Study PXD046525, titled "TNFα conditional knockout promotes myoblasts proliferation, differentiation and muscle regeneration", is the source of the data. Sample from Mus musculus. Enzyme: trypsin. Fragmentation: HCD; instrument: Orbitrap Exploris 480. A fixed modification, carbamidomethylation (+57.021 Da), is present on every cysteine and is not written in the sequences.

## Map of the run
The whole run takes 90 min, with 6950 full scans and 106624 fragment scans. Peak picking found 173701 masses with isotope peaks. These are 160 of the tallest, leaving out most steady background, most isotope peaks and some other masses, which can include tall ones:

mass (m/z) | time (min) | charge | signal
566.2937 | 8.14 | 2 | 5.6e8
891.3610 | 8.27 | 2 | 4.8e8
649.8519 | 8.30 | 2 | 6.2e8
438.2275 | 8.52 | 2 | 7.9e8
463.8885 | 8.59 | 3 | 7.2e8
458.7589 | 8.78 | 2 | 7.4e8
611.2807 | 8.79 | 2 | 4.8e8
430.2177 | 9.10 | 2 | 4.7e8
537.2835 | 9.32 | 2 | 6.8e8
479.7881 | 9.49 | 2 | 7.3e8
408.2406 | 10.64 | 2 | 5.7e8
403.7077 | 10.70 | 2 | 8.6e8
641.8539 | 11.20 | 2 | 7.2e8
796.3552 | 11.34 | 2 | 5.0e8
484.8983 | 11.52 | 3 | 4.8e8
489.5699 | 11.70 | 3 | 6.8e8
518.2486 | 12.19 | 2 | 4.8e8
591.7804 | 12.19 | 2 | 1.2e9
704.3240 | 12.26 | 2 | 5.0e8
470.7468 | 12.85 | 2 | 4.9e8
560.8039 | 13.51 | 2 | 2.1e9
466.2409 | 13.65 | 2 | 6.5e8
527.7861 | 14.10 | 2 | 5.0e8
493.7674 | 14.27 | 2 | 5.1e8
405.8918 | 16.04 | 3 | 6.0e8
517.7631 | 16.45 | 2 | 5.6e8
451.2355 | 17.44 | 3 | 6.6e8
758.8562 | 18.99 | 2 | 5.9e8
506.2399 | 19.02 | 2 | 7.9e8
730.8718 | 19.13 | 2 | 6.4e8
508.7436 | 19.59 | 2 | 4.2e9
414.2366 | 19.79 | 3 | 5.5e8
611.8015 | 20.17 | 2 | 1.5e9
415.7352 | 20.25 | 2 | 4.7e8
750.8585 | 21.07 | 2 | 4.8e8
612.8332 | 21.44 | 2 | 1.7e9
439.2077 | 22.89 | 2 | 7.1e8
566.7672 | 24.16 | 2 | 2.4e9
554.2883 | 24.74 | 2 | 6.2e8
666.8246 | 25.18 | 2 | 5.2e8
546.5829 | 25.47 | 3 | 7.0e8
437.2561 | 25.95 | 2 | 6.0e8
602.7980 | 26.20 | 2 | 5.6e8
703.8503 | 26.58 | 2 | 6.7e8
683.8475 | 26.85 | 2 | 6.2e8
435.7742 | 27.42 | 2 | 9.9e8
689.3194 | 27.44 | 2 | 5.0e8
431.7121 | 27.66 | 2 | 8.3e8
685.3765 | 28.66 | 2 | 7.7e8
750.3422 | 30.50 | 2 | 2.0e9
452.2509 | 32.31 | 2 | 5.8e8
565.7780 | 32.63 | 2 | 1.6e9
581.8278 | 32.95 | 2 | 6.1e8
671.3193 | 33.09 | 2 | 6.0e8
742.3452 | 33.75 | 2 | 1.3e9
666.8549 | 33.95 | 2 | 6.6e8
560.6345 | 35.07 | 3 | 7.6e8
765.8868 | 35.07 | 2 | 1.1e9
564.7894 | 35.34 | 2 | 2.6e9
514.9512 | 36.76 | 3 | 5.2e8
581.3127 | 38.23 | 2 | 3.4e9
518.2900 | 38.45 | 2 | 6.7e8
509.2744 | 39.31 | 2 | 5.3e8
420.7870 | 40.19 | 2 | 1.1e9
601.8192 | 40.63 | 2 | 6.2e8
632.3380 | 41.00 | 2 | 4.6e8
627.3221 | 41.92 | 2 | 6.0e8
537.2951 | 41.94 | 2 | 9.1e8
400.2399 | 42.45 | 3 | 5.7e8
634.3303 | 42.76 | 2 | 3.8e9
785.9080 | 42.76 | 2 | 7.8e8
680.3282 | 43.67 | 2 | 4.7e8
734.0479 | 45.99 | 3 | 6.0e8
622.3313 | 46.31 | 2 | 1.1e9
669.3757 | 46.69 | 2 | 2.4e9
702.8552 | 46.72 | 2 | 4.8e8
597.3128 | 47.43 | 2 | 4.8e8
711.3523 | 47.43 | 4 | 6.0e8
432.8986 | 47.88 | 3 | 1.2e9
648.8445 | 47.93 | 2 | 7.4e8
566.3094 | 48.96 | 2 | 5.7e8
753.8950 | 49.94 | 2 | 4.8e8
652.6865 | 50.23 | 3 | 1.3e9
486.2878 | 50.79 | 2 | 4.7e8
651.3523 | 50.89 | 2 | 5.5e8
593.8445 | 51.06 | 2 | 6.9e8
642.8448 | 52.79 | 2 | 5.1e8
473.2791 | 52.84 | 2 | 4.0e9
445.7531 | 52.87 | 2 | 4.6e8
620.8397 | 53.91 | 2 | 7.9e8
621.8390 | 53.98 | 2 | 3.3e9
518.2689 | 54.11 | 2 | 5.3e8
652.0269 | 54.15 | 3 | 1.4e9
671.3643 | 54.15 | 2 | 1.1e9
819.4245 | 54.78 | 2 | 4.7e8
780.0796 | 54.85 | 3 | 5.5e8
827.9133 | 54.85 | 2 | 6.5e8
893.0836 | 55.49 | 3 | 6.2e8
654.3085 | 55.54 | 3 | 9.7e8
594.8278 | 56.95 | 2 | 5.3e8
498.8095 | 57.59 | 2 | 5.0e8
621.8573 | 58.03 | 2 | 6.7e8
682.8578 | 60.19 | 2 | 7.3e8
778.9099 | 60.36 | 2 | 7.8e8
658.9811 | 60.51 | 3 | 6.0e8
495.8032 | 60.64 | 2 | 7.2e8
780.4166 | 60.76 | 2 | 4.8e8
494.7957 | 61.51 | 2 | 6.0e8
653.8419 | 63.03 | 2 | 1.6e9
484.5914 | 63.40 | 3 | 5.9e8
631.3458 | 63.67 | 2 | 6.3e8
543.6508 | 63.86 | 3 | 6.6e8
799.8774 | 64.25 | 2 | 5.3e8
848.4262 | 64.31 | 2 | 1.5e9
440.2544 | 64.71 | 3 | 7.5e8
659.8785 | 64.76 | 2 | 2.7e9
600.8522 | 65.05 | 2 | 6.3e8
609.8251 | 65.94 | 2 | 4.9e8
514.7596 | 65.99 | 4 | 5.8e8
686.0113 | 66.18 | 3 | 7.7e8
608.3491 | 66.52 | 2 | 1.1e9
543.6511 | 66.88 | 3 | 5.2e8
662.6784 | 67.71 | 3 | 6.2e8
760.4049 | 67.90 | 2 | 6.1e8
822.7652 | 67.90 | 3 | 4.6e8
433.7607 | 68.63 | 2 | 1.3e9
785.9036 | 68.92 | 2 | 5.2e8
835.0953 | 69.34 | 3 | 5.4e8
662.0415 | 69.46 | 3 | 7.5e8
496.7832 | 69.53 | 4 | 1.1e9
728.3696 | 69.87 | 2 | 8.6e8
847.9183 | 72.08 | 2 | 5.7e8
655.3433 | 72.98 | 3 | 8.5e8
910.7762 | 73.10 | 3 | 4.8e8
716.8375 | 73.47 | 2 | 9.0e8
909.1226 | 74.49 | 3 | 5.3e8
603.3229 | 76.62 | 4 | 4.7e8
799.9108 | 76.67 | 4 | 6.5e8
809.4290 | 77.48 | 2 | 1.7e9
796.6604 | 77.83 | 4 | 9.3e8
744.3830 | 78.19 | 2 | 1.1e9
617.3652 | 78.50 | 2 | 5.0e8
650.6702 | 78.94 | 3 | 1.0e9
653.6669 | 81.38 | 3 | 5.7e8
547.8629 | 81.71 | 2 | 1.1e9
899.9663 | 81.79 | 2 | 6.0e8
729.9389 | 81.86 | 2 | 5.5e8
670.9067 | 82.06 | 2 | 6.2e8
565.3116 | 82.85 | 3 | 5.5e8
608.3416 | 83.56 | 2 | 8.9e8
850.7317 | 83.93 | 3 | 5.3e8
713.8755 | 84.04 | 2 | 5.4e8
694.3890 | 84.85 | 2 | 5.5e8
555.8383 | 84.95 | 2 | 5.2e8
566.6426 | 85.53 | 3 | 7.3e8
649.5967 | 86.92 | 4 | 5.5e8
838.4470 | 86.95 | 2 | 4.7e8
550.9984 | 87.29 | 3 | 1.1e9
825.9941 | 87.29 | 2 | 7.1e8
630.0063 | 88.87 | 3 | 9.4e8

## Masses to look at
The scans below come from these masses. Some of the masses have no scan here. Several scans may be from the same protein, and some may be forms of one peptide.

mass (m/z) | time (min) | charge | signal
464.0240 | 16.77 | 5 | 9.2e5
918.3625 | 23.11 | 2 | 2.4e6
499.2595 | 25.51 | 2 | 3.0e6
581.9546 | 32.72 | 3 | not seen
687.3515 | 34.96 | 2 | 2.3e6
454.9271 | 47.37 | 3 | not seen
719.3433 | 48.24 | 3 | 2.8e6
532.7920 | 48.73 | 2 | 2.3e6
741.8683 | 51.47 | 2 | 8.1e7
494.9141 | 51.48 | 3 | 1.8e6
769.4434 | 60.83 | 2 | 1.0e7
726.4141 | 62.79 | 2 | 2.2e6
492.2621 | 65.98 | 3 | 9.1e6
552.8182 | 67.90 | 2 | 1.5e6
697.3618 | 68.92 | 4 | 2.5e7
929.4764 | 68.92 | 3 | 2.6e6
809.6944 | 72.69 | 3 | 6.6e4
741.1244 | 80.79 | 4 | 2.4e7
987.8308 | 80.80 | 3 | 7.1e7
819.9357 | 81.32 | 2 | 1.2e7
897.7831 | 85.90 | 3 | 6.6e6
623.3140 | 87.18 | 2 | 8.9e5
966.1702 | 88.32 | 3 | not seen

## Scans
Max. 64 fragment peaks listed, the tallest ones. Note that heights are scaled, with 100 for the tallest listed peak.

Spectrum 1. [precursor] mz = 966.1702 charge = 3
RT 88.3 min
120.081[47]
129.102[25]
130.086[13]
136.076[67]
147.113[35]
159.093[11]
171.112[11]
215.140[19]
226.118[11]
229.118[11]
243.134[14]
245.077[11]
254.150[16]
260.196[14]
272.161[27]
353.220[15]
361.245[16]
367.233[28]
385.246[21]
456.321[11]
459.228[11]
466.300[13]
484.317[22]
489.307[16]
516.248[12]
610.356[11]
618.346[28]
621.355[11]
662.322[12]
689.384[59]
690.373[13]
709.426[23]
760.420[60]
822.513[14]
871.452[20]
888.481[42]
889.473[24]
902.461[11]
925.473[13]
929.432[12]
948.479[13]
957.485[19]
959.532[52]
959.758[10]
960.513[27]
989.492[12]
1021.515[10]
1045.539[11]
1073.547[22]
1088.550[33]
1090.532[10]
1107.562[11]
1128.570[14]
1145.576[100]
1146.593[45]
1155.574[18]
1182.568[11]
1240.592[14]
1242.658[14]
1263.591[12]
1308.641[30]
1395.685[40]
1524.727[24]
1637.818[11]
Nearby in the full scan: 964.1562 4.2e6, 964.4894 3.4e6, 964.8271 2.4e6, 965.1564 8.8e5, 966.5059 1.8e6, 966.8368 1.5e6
Best candidate: GLTIVGSVIQGSFLESYGEAQAAEQTIK
ID confidence: 0.99
Protein: Solute carrier family 12 member 4 (Slc12a4, Q9JIS8)
Peak annotations: {"1145.576": "y11", "136.076": "Imm-Y", "760.420": "y7", "689.384": "y6", "959.532": "y9", "120.081": "Imm-F", "888.481": "y8", "1395.685": "y13", "147.113": "y1", "1088.550": "y10", "1308.641": "y12", "618.346": "y5", "367.233": "b4-H2O", "272.161": "b3", "129.102": "y1-H2O", "1524.727": "y14", "709.426": "b8-H2O", "484.317": "b5", "385.246": "b4", "871.452": "y8-NH3", "215.140": "int LT", "489.307": "y4", "254.150": "b3-H2O", "361.245": "y3", "243.134": "int LE", "1242.658": "b13-NH3", "822.513": "b9-H2O", "260.196": "y2", "1128.570": "y11-NH3", "466.300": "b5-H2O", "130.086": "y1-NH3", "456.321": "a5", "171.112": "b2", "1637.818": "y15", "610.356": "b7-H2O"}

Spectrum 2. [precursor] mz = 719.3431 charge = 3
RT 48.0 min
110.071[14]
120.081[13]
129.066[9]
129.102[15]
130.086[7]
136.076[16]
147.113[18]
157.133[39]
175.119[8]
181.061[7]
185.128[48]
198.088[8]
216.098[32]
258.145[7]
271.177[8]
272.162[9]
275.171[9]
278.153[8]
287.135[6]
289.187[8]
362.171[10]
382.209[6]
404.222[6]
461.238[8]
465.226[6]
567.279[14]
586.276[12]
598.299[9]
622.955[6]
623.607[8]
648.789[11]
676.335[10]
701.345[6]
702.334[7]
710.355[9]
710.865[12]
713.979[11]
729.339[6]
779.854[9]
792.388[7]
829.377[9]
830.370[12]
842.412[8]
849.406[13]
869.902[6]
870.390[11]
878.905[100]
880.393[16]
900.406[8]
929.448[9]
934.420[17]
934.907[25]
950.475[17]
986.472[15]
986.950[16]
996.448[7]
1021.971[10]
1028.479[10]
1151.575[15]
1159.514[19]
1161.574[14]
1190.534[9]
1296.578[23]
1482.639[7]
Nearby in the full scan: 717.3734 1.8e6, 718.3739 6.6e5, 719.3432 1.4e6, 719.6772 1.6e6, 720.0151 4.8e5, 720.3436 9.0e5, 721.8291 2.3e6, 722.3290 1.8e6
Best candidate: LASQPTYVHMQAFDYEQK
ID confidence: 0.99
Protein: Protein bicaudal C homolog 1 (Bicc1, Q99MQ1)
Peak annotations: {"878.905": "y14 2+", "185.128": "b2", "157.133": "a2", "216.098": "int SQ", "1296.578": "y10", "1159.514": "y9", "147.113": "y1", "934.420": "y15-NH3 2+", "136.076": "Imm-Y", "129.102": "y1-H2O", "567.279": "y4", "110.071": "Imm-H", "120.081": "Imm-F", "830.370": "y13 2+", "648.789": "y10 2+", "870.390": "y14-NH3 2+", "1021.971": "y17 2+", "1028.479": "y8", "362.171": "int PTY", "275.171": "y2", "829.377": "y6", "779.854": "y12 2+", "598.299": "int PTYVH", "272.162": "b3", "900.406": "y7", "198.088": "int SQ-H2O", "461.238": "int PTYV", "258.145": "y2-NH3", "996.448": "b17-H2O 2+", "130.086": "y1-NH3", "382.209": "b4-H2O", "287.135": "int ASQ", "869.902": "y14-H2O 2+", "729.339": "b13-NH3 2+", "404.222": "y3"}

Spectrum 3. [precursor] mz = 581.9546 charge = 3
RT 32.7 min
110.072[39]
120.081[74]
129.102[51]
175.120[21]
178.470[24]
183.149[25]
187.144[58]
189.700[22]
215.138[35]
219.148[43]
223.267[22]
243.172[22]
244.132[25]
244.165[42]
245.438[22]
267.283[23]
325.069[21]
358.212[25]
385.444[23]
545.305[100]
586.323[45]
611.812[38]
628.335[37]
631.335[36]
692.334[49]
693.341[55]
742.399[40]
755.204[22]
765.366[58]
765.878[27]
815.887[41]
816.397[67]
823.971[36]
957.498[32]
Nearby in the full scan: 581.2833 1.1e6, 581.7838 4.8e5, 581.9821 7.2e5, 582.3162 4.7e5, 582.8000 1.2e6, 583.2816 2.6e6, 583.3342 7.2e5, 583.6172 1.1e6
Best candidate: LTFCHQGSAGVLDNPK
ID confidence: 0.99
Protein: Dipeptidyl peptidase 9 (Dpp9, Q8BVG4)
Peak annotations: {"120.081": "Imm-F", "765.366": "y14 2+", "187.144": "a2", "129.102": "y1-H2O", "586.323": "y5", "244.165": "y2", "815.887": "y15 2+", "742.399": "y7", "110.072": "Imm-H", "611.812": "y12 2+", "215.138": "b2", "957.498": "y10", "358.212": "y3"}

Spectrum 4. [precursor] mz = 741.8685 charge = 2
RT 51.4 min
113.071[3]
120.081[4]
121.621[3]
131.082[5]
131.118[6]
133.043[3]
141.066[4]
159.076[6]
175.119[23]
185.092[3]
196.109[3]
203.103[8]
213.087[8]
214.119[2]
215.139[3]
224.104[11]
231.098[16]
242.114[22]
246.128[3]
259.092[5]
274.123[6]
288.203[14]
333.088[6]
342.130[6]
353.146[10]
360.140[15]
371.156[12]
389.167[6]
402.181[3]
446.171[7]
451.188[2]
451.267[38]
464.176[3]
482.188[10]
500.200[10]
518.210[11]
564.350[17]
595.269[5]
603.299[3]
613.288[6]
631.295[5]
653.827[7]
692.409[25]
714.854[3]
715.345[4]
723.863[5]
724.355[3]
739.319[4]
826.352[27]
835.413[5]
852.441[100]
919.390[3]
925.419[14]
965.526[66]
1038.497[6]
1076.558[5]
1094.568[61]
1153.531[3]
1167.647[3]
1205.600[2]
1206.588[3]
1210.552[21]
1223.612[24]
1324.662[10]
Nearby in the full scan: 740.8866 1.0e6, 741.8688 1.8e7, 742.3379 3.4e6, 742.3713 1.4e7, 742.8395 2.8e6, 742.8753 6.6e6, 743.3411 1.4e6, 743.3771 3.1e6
Best candidate: GTTEEICQIYLR
ID confidence: 0.99
Protein: Eukaryotic translation initiation factor 3 subunit C (Eif3c, Q8R1B4)
Peak annotations: {"852.441": "y6", "965.526": "y7", "1094.568": "y8", "451.267": "y3", "692.409": "y5", "1223.612": "y9", "175.119": "y1", "242.114": "b3-H2O", "564.350": "y4", "231.098": "int TE", "360.140": "int TEE", "288.203": "y2", "371.156": "b4-H2O", "518.210": "b5", "1324.662": "y10", "500.200": "b5-H2O", "203.103": "int TT", "213.087": "int TE-H2O", "653.827": "y10-H2O 2+", "159.076": "b2", "342.130": "int TEE-H2O", "613.288": "b6-H2O", "274.123": "int IC", "389.167": "b4", "259.092": "int EE", "1076.558": "y8-H2O", "131.082": "a2", "835.413": "y6-NH3", "631.295": "b6", "141.066": "b2-H2O", "402.181": "int ICQ", "603.299": "y9-H2O 2+", "246.128": "int IC-CO", "1206.588": "y9-NH3", "133.043": "Imm-C(cam)", "919.390": "b8", "185.092": "int TT-H2O", "1205.600": "y9-H2O"}

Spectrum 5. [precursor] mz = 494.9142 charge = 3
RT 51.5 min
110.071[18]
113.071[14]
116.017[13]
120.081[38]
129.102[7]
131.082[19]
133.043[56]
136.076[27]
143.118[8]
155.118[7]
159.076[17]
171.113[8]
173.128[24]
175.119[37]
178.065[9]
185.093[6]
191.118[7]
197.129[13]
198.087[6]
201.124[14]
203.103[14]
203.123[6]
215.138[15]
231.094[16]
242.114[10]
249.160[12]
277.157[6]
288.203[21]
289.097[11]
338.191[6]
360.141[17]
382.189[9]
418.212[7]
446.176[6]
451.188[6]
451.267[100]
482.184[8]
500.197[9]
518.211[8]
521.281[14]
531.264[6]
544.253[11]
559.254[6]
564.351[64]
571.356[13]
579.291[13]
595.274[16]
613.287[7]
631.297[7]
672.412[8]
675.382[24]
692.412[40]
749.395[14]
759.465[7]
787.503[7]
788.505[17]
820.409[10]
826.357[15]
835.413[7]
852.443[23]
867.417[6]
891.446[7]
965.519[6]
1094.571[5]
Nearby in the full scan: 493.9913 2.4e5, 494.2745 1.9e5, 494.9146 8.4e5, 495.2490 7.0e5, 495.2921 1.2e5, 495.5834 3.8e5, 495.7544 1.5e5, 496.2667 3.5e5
Same neutral mass as scan 4, at another charge and at about the same time. The peaks in common include scan 4's y1, y2, y3, y4, y5, y6, y7 and y8.
Best candidate: GTTEEICQIYLR
ID confidence: 0.99
Protein: Eukaryotic translation initiation factor 3 subunit C (Eif3c, Q8R1B4)
Peak annotations: {"451.267": "y3", "564.351": "y4", "133.043": "Imm-C(cam)", "692.412": "y5", "175.119": "y1", "136.076": "Imm-Y", "675.382": "y5-NH3", "852.443": "y6", "288.203": "y2", "131.082": "a2", "159.076": "b2", "360.141": "int TEE", "203.103": "int TT", "249.160": "int IY-CO", "289.097": "int CQ", "242.114": "b3-H2O", "500.197": "b5-H2O", "518.211": "b5", "835.413": "y6-NH3", "631.297": "b6", "613.287": "b6-H2O", "418.212": "y6-NH3 2+", "277.157": "int IY", "965.519": "y7", "185.093": "int TT-H2O", "338.191": "y5-NH3 2+", "1094.571": "y8"}

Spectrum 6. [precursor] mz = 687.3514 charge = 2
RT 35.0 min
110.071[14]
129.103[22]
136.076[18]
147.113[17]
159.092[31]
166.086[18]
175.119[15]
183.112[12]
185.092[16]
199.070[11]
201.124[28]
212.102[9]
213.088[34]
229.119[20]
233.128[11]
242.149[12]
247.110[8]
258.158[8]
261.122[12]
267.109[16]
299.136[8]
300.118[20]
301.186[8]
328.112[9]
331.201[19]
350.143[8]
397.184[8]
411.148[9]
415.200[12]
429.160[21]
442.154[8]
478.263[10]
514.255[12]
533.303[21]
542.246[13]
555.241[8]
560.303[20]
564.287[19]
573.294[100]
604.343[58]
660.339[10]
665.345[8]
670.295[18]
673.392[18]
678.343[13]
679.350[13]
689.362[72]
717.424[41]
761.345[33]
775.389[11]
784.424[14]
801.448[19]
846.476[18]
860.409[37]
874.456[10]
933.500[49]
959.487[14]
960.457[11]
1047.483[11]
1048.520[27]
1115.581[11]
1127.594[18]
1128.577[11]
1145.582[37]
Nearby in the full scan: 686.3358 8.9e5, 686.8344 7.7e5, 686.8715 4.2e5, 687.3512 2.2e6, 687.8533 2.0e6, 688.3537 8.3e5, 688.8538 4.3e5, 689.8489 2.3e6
Best candidate: LDPDSEIATTGVR
ID confidence: 0.99
Protein: E3 SUMO-protein ligase PIAS4 (Pias4, Q9JM05)
Peak annotations: {"573.294": "y11 2+", "604.343": "y6", "933.500": "y9", "717.424": "y7", "1145.582": "y11", "201.124": "a2", "1048.520": "y10", "429.160": "int PDSE", "533.303": "y5", "300.118": "int PDS", "229.119": "b2", "564.287": "y11-H2O 2+", "846.476": "y8", "175.119": "y1", "542.246": "int PDSEI", "678.343": "precursor-H2O 2+", "328.112": "int DPD"}

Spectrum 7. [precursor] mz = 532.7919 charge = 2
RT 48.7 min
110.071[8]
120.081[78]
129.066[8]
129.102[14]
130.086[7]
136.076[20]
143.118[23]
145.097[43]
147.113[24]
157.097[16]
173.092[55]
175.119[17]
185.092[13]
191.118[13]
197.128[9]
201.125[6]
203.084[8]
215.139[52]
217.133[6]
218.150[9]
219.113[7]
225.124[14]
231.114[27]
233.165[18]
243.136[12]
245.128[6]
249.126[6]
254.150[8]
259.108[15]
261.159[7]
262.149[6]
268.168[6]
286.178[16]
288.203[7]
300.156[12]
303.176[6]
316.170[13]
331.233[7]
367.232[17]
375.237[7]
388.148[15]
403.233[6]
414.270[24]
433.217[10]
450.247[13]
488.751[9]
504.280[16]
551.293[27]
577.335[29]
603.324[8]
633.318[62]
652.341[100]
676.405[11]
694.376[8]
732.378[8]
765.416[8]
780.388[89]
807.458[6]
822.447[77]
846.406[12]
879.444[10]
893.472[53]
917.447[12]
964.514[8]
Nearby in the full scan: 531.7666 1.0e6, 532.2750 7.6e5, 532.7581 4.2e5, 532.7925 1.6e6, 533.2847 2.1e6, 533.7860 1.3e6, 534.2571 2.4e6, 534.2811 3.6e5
Best candidate: ELGITTFGAR
ID confidence: 0.99
Protein: Protein bicaudal C homolog 1 (Bicc1, Q99MQ1)
Peak annotations: {"652.341": "y6", "120.081": "Imm-F", "822.447": "y8", "215.139": "a2", "551.293": "y5", "175.119": "y1", "225.124": "b2-H2O", "450.247": "y4", "243.136": "b2", "300.156": "b3", "433.217": "y4-NH3", "765.416": "y7", "303.176": "y3"}
Looks chimeric with: TALFEEISR [z=2] - b2 173.092, y2 262.149, b3 286.178, y3 375.237, y4 504.280, y5 633.318, y6 780.388, y7 893.472, y8 964.514

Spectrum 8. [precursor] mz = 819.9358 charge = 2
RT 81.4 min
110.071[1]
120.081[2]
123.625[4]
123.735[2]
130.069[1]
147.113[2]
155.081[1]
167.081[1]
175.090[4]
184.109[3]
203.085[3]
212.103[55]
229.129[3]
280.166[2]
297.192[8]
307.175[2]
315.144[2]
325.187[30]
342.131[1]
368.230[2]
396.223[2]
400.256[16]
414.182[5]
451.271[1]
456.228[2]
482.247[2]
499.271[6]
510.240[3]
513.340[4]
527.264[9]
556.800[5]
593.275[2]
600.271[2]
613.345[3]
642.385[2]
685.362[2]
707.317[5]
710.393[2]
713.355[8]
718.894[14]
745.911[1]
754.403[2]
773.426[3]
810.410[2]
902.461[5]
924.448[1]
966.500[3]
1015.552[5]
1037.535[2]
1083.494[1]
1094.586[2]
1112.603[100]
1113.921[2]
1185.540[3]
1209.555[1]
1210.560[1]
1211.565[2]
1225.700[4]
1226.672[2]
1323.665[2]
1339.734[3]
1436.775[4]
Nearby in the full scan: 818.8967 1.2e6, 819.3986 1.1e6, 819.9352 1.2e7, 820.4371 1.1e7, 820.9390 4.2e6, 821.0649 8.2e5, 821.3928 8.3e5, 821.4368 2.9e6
Best candidate: MAPNIPLEMELPGVK
ID confidence: 0.99
Protein: PDZ and LIM domain protein 3 (Pdlim3, A0A1B0GSX6)
Peak annotations: {"1112.603": "y10", "212.103": "int PN", "325.187": "int PNI", "400.256": "y4", "718.894": "y13 2+", "527.264": "b5", "713.355": "int PLEMEL", "499.271": "y9-H2O 2+", "556.800": "y10 2+", "414.182": "b4", "902.461": "y8", "1015.552": "y9", "1436.775": "y13", "175.090": "a2", "1225.700": "y11", "513.340": "y5", "613.345": "y11 2+", "510.240": "b5-NH3", "203.085": "b2", "773.426": "y7", "1339.734": "y12", "184.109": "int PN-CO", "600.271": "int PLEME", "396.223": "int APNI", "710.393": "y13-NH3 2+", "1094.586": "y10-H2O", "147.113": "y1", "642.385": "y6", "754.403": "y14 2+", "745.911": "y14-NH3 2+", "155.081": "int PG"}

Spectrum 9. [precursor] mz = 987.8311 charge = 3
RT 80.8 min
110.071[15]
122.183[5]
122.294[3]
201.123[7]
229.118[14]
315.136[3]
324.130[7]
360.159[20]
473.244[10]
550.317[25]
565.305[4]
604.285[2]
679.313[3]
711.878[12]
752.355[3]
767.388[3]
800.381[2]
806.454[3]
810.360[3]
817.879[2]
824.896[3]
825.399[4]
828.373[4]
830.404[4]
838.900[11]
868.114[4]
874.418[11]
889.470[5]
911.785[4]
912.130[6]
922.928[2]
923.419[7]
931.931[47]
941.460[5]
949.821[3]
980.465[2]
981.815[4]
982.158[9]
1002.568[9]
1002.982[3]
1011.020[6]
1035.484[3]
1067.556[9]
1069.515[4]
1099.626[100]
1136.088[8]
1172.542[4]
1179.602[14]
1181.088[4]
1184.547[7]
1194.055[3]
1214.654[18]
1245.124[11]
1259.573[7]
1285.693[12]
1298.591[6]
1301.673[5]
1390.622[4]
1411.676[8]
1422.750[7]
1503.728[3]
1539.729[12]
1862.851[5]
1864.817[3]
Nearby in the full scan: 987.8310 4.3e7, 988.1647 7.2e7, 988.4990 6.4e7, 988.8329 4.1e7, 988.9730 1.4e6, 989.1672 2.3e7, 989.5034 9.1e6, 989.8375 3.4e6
Best candidate: DLMLMSHLQDNIQHADPPVQILYNR
ID confidence: 0.99
Protein: Eukaryotic translation initiation factor 3 subunit C (Eif3c, Q8R1B4)
Peak annotations: {"1099.626": "y9", "931.931": "b16 2+", "550.317": "y9 2+", "360.159": "b3", "1214.654": "y10", "110.071": "Imm-H", "1179.602": "y20 2+", "229.118": "b2", "1539.729": "b13", "1285.693": "y11", "711.878": "y12 2+", "1245.124": "y21 2+", "874.418": "b15 2+", "838.900": "b14 2+", "473.244": "b4", "982.158": "precursor-NH3 3+", "1002.568": "y8", "1067.556": "y18 2+", "1411.676": "b12", "1136.088": "y19 2+", "1184.547": "b10", "201.123": "a2", "923.419": "b16-NH3 2+", "1422.750": "y12", "324.130": "int HAD", "1298.591": "b11", "1011.020": "y17 2+", "889.470": "y15 2+", "1301.673": "y22 2+", "941.460": "b8", "1862.851": "b16", "828.373": "b7", "565.305": "y4", "1069.515": "b9", "868.114": "y22 3+", "810.360": "b7-H2O", "806.454": "y6", "767.388": "y13-NH3 2+", "980.465": "b17 2+", "604.285": "b5", "800.381": "a7", "922.928": "b16-H2O 2+"}

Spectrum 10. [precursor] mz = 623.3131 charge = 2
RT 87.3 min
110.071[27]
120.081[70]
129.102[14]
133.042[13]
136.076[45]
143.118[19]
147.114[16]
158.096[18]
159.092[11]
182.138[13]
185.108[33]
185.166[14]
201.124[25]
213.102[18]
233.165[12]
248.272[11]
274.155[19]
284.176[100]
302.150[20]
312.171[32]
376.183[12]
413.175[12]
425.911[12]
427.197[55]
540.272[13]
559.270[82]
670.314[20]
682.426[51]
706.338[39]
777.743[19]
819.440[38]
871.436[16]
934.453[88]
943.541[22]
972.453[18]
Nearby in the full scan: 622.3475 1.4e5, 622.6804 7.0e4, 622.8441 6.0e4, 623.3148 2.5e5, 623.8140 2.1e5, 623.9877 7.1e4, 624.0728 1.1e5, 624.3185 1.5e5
Best candidate: [+26.0157]-VWDLFPEADK
ID confidence: 0.80
Protein: Eukaryotic translation initiation factor 3 subunit C (Eif3c, Q8R1B4), if the peptide is right
Peak annotations: {"284.176": "a2", "934.453": "y8", "559.270": "y5", "120.081": "Imm-F", "427.197": "b3", "706.338": "y6", "819.440": "y7", "312.171": "b2", "147.114": "y1", "129.102": "y1-H2O", "540.272": "b4", "376.183": "int DLF", "159.092": "Imm-W"}

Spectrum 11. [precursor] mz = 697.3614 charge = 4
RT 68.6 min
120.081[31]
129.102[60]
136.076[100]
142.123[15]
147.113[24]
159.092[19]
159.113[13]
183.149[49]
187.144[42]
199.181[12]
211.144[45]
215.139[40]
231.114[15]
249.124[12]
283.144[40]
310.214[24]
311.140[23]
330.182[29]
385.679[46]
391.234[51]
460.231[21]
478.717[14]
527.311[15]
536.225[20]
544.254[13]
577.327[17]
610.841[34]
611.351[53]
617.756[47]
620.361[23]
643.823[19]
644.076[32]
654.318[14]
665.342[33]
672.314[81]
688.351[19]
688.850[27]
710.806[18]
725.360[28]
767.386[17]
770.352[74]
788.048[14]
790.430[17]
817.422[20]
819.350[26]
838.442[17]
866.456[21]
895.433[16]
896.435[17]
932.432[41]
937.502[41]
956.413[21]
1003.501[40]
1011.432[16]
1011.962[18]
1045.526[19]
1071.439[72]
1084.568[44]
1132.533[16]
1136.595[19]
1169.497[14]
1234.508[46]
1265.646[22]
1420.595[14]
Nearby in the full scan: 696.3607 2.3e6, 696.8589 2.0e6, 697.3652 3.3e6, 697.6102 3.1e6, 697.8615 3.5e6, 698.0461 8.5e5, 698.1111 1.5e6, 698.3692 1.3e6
Best candidate: LTPLVLKPFGNSVSVYN[+0.9840]GEPEHMEK
ID confidence: 0.90
Protein: Delta(14)-sterol reductase LBR (Lbr, Q3U9G9)
Peak annotations: {"136.076": "Imm-Y", "770.352": "y6", "1071.439": "y9", "129.102": "y1-H2O", "617.756": "y10 2+", "385.679": "y6 2+", "1234.508": "y10", "187.144": "a2", "215.139": "b2", "644.076": "y23 4+ 13C", "120.081": "Imm-F", "310.214": "int PLV", "147.113": "y1", "956.413": "y8", "536.225": "y9 2+", "643.823": "y23 4+", "710.806": "y12 2+", "478.717": "y8 2+", "788.048": "y21 3+", "1420.595": "y12", "544.254": "y4"}

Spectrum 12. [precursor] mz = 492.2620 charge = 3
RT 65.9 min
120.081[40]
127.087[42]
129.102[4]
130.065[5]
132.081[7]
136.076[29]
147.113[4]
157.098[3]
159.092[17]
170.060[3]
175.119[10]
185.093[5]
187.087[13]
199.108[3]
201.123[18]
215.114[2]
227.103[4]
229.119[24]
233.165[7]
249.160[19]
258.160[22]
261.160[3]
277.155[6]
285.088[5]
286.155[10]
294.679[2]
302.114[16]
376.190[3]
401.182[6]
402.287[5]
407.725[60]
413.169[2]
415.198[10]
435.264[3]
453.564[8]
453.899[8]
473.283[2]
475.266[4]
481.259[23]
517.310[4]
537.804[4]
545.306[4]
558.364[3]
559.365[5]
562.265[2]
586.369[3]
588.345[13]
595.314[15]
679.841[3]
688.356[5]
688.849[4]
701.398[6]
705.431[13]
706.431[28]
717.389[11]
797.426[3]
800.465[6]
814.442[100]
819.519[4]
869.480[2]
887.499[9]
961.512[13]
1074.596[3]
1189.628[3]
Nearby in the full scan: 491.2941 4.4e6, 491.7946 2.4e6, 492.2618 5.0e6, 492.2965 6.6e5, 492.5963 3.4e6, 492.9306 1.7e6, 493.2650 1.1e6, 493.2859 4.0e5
Best candidate: VWDLFPEADKVR
ID confidence: 0.99
Protein: Eukaryotic translation initiation factor 3 subunit C (Eif3c, Q8R1B4)
Peak annotations: {"814.442": "y7", "407.725": "y7 2+", "120.081": "Imm-F", "229.119": "int DL", "481.259": "y8 2+", "258.160": "a2", "201.123": "int DL-CO", "159.092": "Imm-W", "302.114": "int WD", "595.314": "y10 2+", "588.345": "y5", "961.512": "y8", "717.389": "y6", "415.198": "int WDL", "286.155": "b2", "175.119": "y1", "233.165": "int LF-CO", "401.182": "b3", "688.356": "y11 2+", "402.287": "y3", "227.103": "int PE", "517.310": "y4", "537.804": "y9 2+", "261.160": "int LF", "679.841": "y11-NH3 2+", "199.108": "int PE-CO", "376.190": "int DLF", "1074.596": "y9", "1189.628": "y10", "562.265": "int WDLF", "294.679": "y5 2+", "413.169": "int PEAD"}

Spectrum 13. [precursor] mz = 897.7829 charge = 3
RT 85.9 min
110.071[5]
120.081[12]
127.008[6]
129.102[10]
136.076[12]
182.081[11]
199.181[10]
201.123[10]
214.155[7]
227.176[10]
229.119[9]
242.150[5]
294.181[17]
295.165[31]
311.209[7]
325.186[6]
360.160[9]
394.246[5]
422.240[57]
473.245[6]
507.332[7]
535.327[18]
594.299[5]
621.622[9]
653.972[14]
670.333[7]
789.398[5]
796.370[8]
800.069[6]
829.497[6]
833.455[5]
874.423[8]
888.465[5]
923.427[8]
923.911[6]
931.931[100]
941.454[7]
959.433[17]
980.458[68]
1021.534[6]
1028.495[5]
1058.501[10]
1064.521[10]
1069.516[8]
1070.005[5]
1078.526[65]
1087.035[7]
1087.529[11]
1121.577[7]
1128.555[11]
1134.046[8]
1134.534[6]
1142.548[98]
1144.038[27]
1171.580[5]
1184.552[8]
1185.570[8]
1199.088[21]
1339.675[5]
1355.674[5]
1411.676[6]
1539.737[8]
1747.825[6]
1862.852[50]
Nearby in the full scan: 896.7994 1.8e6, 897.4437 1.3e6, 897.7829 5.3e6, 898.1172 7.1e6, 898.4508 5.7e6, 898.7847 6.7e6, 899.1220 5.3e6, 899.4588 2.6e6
Against scan 9, the neutral mass is about 270.14 Da lighter. Recurring here: that scan's b9, b10, b12, b13, b15 2+, b16, b16 2+ and b17 2+. Shifted by that mass: that scan's y4 to 295.165 (y2 here).
Best candidate: DLMLMSHLQDNIQHADPPVQILY
ID confidence: 0.99
Protein: Eukaryotic translation initiation factor 3 subunit C (Eif3c, Q8R1B4)
Peak annotations: {"931.931": "b16 2+", "1142.548": "b20 2+", "980.458": "b17 2+", "1078.526": "b19 2+", "422.240": "int PPVQ", "1862.852": "b16", "295.165": "y2", "1199.088": "b21 2+", "535.327": "int PPVQI", "294.181": "int PPV", "136.076": "Imm-Y", "182.081": "y1", "199.181": "int IL-CO", "227.176": "int IL", "201.123": "a2", "229.119": "b2", "360.160": "b3", "1539.737": "b13", "874.423": "b15 2+", "1184.552": "b10", "923.427": "b16-NH3 2+", "1069.516": "b9", "1134.046": "b20-NH3 2+", "214.155": "int LQ-CO", "941.454": "b8", "325.186": "int PVQ", "1747.825": "b15", "1411.676": "b12", "473.245": "b4", "1070.005": "b19-NH3 2+", "110.071": "Imm-H", "242.150": "int LQ"}

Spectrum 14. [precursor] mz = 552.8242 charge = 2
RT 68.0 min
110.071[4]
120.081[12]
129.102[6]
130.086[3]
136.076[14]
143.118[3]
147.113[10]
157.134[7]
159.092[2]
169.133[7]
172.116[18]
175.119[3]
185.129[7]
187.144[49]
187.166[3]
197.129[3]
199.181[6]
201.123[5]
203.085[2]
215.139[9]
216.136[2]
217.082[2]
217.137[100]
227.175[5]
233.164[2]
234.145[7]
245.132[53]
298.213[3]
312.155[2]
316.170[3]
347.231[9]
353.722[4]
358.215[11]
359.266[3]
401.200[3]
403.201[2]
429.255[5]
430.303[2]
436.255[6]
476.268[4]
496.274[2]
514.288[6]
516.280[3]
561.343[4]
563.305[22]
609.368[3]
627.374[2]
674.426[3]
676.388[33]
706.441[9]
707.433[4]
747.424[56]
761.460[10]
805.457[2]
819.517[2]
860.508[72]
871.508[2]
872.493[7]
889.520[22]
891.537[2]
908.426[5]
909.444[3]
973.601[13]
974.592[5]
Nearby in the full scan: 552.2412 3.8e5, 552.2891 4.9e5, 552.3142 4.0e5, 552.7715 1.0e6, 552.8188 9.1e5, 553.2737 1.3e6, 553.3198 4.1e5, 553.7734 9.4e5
Best candidate: MLLAISELSK
ID confidence: 0.90
Protein: Protein bicaudal C homolog 1 (Bicc1, Q99MQ1)
Peak annotations: {"217.137": "a2", "860.508": "y8", "747.424": "y7", "245.132": "b2", "676.388": "y6", "563.305": "y5", "973.601": "y9", "358.215": "b3", "147.113": "y1", "347.231": "y3", "234.145": "y2", "157.134": "int LA-CO", "185.129": "int LA", "129.102": "y1-H2O", "199.181": "int LL-CO", "201.123": "int IS", "227.175": "int LL", "429.255": "b4", "476.268": "y4", "401.200": "int AISE", "130.086": "y1-NH3", "298.213": "int LLA", "871.508": "b8", "216.136": "y2-H2O", "217.082": "int SE"}

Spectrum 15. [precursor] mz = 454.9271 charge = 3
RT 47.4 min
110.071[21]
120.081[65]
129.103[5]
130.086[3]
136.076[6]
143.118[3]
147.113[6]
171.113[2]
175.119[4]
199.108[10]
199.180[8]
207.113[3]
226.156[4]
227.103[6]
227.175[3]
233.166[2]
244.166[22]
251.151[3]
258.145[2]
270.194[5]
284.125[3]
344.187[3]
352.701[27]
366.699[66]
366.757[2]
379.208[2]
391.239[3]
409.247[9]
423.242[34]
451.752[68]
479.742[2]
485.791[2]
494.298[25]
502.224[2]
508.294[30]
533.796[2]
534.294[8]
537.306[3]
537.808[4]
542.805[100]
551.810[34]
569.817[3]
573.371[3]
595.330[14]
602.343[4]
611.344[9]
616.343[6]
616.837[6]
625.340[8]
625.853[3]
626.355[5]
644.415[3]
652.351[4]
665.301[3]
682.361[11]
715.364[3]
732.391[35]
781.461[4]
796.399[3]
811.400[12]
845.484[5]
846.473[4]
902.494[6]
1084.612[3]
Best candidate: ALYLGLQSRWR
ID confidence: 0.99
Protein: XK-related protein 7 (Xkr7, Q5GH64)
Peak annotations: {"451.752": "y7 2+", "366.699": "y5 2+", "732.391": "y5", "423.242": "y6 2+", "508.294": "y8 2+", "902.494": "y7", "136.076": "Imm-Y", "846.473": "b8", "175.119": "y1", "715.364": "y5-NH3"}

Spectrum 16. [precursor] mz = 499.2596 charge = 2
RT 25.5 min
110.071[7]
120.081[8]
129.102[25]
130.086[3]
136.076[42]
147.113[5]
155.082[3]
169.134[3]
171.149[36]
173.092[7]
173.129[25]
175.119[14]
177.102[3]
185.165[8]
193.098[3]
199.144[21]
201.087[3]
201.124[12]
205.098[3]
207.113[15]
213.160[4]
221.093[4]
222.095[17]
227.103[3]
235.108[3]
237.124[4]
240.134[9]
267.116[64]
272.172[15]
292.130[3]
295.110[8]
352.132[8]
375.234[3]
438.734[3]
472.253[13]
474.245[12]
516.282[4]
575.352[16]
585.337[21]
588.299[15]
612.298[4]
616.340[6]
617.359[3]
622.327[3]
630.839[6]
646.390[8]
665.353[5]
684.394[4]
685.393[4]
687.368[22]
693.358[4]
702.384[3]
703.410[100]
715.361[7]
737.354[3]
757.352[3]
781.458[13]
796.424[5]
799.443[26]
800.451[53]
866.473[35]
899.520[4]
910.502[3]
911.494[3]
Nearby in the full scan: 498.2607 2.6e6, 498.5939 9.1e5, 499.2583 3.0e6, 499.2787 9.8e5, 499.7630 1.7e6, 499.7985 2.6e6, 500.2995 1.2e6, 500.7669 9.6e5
Best candidate: MYGATVTVR
ID confidence: 0.99
Protein: Protein bicaudal C homolog 1 (Bicc1, Q99MQ1)
Peak annotations: {"703.410": "y7", "267.116": "a2", "136.076": "Imm-Y", "866.473": "y8", "575.352": "y5", "175.119": "y1", "352.132": "b3", "646.390": "y6", "295.110": "b2", "685.393": "y7-H2O", "292.130": "int YGA", "375.234": "y3"}
Looks chimeric with: VVIVNPETK [z=2] - y1 147.113, b2 199.144, y5 588.299, y6 687.368, y7 800.451, y8 899.520

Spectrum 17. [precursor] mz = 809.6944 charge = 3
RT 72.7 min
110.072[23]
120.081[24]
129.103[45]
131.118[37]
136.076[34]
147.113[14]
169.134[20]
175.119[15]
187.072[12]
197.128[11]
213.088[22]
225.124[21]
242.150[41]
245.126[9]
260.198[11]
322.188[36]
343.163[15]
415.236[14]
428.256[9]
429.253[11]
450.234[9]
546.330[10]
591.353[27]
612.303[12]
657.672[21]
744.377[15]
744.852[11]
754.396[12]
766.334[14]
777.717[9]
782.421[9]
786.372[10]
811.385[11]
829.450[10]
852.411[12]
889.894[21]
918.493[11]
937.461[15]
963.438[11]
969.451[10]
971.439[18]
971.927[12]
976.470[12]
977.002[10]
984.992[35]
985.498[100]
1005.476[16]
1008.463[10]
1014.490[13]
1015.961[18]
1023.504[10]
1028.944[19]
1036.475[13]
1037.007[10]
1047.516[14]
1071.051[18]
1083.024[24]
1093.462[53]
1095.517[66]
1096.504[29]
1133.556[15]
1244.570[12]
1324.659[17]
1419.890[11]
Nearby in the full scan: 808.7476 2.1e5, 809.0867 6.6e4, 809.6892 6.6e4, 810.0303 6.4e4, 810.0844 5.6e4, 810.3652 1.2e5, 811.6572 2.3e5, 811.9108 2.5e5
Best candidate: LQEDYCMYTKPEDFVADFR
ID confidence: 0.99
Protein: Transcription intermediary factor 1-alpha (Trim24, Q64127)
Peak annotations: {"1095.517": "y9", "1093.462": "y17 2+", "242.150": "b2", "322.188": "y2", "136.076": "Imm-Y", "120.081": "Imm-F", "889.894": "y14 2+", "225.124": "b2-NH3", "1028.944": "y16 2+", "971.439": "y15 2+", "1324.659": "y11", "175.119": "y1", "754.396": "y6", "612.303": "y10 2+"}

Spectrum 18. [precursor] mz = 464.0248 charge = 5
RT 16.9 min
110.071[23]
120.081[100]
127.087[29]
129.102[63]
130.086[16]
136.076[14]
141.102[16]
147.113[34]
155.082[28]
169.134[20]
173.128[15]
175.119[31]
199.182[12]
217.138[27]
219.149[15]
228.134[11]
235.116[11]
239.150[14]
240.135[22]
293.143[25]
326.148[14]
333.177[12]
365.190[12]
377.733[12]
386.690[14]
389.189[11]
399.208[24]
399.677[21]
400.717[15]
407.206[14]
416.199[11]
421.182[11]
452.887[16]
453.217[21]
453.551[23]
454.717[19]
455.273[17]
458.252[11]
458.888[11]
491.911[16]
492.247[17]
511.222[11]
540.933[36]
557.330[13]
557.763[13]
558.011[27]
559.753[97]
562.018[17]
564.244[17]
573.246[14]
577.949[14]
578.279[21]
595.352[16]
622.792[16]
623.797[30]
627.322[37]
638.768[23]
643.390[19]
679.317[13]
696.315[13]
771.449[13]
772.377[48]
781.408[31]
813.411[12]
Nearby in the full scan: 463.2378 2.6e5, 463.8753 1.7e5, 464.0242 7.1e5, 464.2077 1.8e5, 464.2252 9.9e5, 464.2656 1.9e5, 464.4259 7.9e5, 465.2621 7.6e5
Best candidate: APHDFQFVQKPDESGPHSHR
ID confidence: 0.99
Protein: Dipeptidyl peptidase 9 (Dpp9, Q8BVG4)
Peak annotations: {"120.081": "Imm-F", "559.753": "y10 2+", "540.933": "y14 3+", "175.119": "y1", "623.797": "y11 2+", "399.208": "y3", "110.071": "Imm-H", "492.247": "y13 3+ 13C", "141.102": "a2", "491.911": "y13 3+", "679.317": "y12-NH3 2+", "696.315": "b6", "389.189": "y7 2+", "416.199": "y11 3+", "511.222": "y9 2+", "458.888": "y12 3+", "421.182": "b4"}

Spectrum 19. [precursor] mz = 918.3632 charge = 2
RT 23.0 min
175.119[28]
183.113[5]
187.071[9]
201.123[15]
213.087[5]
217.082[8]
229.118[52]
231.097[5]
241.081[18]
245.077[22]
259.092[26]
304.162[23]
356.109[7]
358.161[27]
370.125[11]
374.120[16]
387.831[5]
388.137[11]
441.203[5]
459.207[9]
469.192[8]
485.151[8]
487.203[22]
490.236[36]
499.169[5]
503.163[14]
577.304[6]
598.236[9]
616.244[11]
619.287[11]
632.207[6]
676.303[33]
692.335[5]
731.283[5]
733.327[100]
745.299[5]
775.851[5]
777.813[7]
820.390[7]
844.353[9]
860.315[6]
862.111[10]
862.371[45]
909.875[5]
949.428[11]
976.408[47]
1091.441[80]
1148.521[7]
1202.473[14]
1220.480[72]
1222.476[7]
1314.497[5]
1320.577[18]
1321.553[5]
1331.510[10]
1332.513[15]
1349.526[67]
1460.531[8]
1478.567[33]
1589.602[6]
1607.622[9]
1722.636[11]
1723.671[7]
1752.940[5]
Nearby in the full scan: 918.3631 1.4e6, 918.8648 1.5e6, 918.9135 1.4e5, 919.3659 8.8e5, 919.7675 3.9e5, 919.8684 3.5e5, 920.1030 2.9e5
Best candidate: LDEEEEDNEGGEWER
ID confidence: 0.99
Protein: Eukaryotic translation initiation factor 3 subunit C (Eif3c, Q8R1B4)
Peak annotations: {"733.327": "y6", "1091.441": "y9", "1220.480": "y10", "1349.526": "y11", "229.118": "b2", "976.408": "y8", "862.371": "y7", "490.236": "y3", "676.303": "y5", "1478.567": "y12", "175.119": "y1", "358.161": "b3", "259.092": "int EE", "304.162": "y2", "487.203": "b4", "245.077": "int DE", "241.081": "int EE-H2O", "374.120": "int DEE", "201.123": "a2", "1332.513": "y11-H2O 13C", "1202.473": "y10-H2O", "503.163": "int DEEE", "370.125": "int EEE-H2O", "619.287": "y4", "388.137": "int EEE", "1722.636": "y14", "616.244": "b5", "1331.510": "y11-H2O", "598.236": "b5-H2O", "844.353": "y7-H2O", "1607.622": "y13", "187.071": "int EG", "459.207": "a4", "469.192": "b4-H2O", "217.082": "int DE-CO", "356.109": "int DEE-H2O", "860.315": "b7", "1589.602": "y13-H2O", "231.097": "int EE-CO"}

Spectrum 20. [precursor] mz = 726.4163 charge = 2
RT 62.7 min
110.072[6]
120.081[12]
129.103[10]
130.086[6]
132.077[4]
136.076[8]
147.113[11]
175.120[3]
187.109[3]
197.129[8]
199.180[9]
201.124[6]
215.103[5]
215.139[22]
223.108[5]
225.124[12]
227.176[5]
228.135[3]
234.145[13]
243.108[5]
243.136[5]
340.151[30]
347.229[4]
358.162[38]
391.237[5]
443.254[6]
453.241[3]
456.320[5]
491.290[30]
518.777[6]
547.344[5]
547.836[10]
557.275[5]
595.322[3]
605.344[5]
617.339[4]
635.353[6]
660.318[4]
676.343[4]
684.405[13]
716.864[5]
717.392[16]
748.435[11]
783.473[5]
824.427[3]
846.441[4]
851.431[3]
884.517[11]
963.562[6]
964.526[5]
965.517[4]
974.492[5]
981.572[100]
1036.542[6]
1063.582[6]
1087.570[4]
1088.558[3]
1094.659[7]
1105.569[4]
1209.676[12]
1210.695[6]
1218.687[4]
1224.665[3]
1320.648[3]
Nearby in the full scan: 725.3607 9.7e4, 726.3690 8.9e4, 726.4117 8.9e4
Best candidate: ELDLPTVHSIISK
ID confidence: 0.90
Protein: Eukaryotic translation initiation factor 3 subunit C (Eif3c, Q8R1B4)
Peak annotations: {"981.572": "y9", "358.162": "b3", "340.151": "b3-H2O", "491.290": "y9 2+", "215.139": "a2", "684.405": "y6", "234.145": "y2", "225.124": "b2-H2O", "1209.676": "y11", "147.113": "y1", "884.517": "y8", "129.103": "y1-H2O", "547.836": "y10 2+", "199.180": "int II-CO", "1094.659": "y10", "635.353": "int PTVHSI", "201.124": "int TV", "963.562": "y9-H2O", "130.086": "y1-NH3", "110.072": "Imm-H", "243.136": "b2", "974.492": "b9-H2O", "783.473": "y7", "605.344": "y11 2+", "227.176": "int II", "547.344": "y5", "347.229": "y3", "1087.570": "b10-H2O", "453.241": "b8 2+"}

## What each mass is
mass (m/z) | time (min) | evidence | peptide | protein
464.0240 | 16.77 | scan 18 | APHDFQFVQKPDESGPHSHR | Dpp9
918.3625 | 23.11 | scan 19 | LDEEEEDNEGGEWER | Eif3c
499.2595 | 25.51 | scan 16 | MYGATVTVR | Bicc1
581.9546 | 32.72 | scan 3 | LTFCHQGSAGVLDNPK | Dpp9
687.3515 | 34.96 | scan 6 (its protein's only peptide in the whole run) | LDPDSEIATTGVR | Pias4 (rests on one peptide)
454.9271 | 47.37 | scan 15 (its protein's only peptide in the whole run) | ALYLGLQSRWR | Xkr7 (rests on one peptide)
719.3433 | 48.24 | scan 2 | LASQPTYVHMQAFDYEQK | Bicc1
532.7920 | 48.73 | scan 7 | ELGITTFGAR | Bicc1
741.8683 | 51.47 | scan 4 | GTTEEICQIYLR | Eif3c
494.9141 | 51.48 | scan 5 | GTTEEICQIYLR | Eif3c
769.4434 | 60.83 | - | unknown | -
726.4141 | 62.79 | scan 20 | ELDLPTVHSIISK | Eif3c
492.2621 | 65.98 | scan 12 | VWDLFPEADKVR | Eif3c
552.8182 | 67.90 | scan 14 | MLLAISELSK | Bicc1
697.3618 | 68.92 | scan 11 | LTPLVLKPFGNSVSVYN[+0.9840]GEPEHMEK | Lbr
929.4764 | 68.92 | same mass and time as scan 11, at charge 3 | LTPLVLKPFGNSVSVYN[+0.9840]GEPEHMEK | Lbr
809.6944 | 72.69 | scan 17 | LQEDYCMYTKPEDFVADFR | Trim24
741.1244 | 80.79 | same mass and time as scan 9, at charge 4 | DLMLMSHLQDNIQHADPPVQILYNR | Eif3c
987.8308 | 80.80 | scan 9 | DLMLMSHLQDNIQHADPPVQILYNR | Eif3c
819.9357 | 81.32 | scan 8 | MAPNIPLEMELPGVK | Pdlim3
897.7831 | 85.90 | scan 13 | DLMLMSHLQDNIQHADPPVQILY | Eif3c
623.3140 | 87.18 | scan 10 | [+26.0157]-VWDLFPEADK (uncertain) | Eif3c, if the peptide is right
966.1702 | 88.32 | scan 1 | GLTIVGSVIQGSFLESYGEAQAAEQTIK | Slc12a4

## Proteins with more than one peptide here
- Scans 2, 7, 14 and 16: 4 peptides of Protein bicaudal C homolog 1 (Bicc1, Q99MQ1). These scans cover residues 249-257, 719-736, 916-925 and 928-937 of its 977 residues.
- Scans 3 and 18: 2 peptides of Dipeptidyl peptidase 9 (Dpp9, Q8BVG4). These scans cover residues 51-70 and 221-236 of its 862 residues.
- Scans 4, 5, 9, 12, 13, 19 and 20: 6 peptides of Eukaryotic translation initiation factor 3 subunit C (Eif3c, Q8R1B4). These scans cover residues 287-301, 492-503, 585-609, 763-774 and 810-822 of its 911 residues. Scan 10 may belong here too.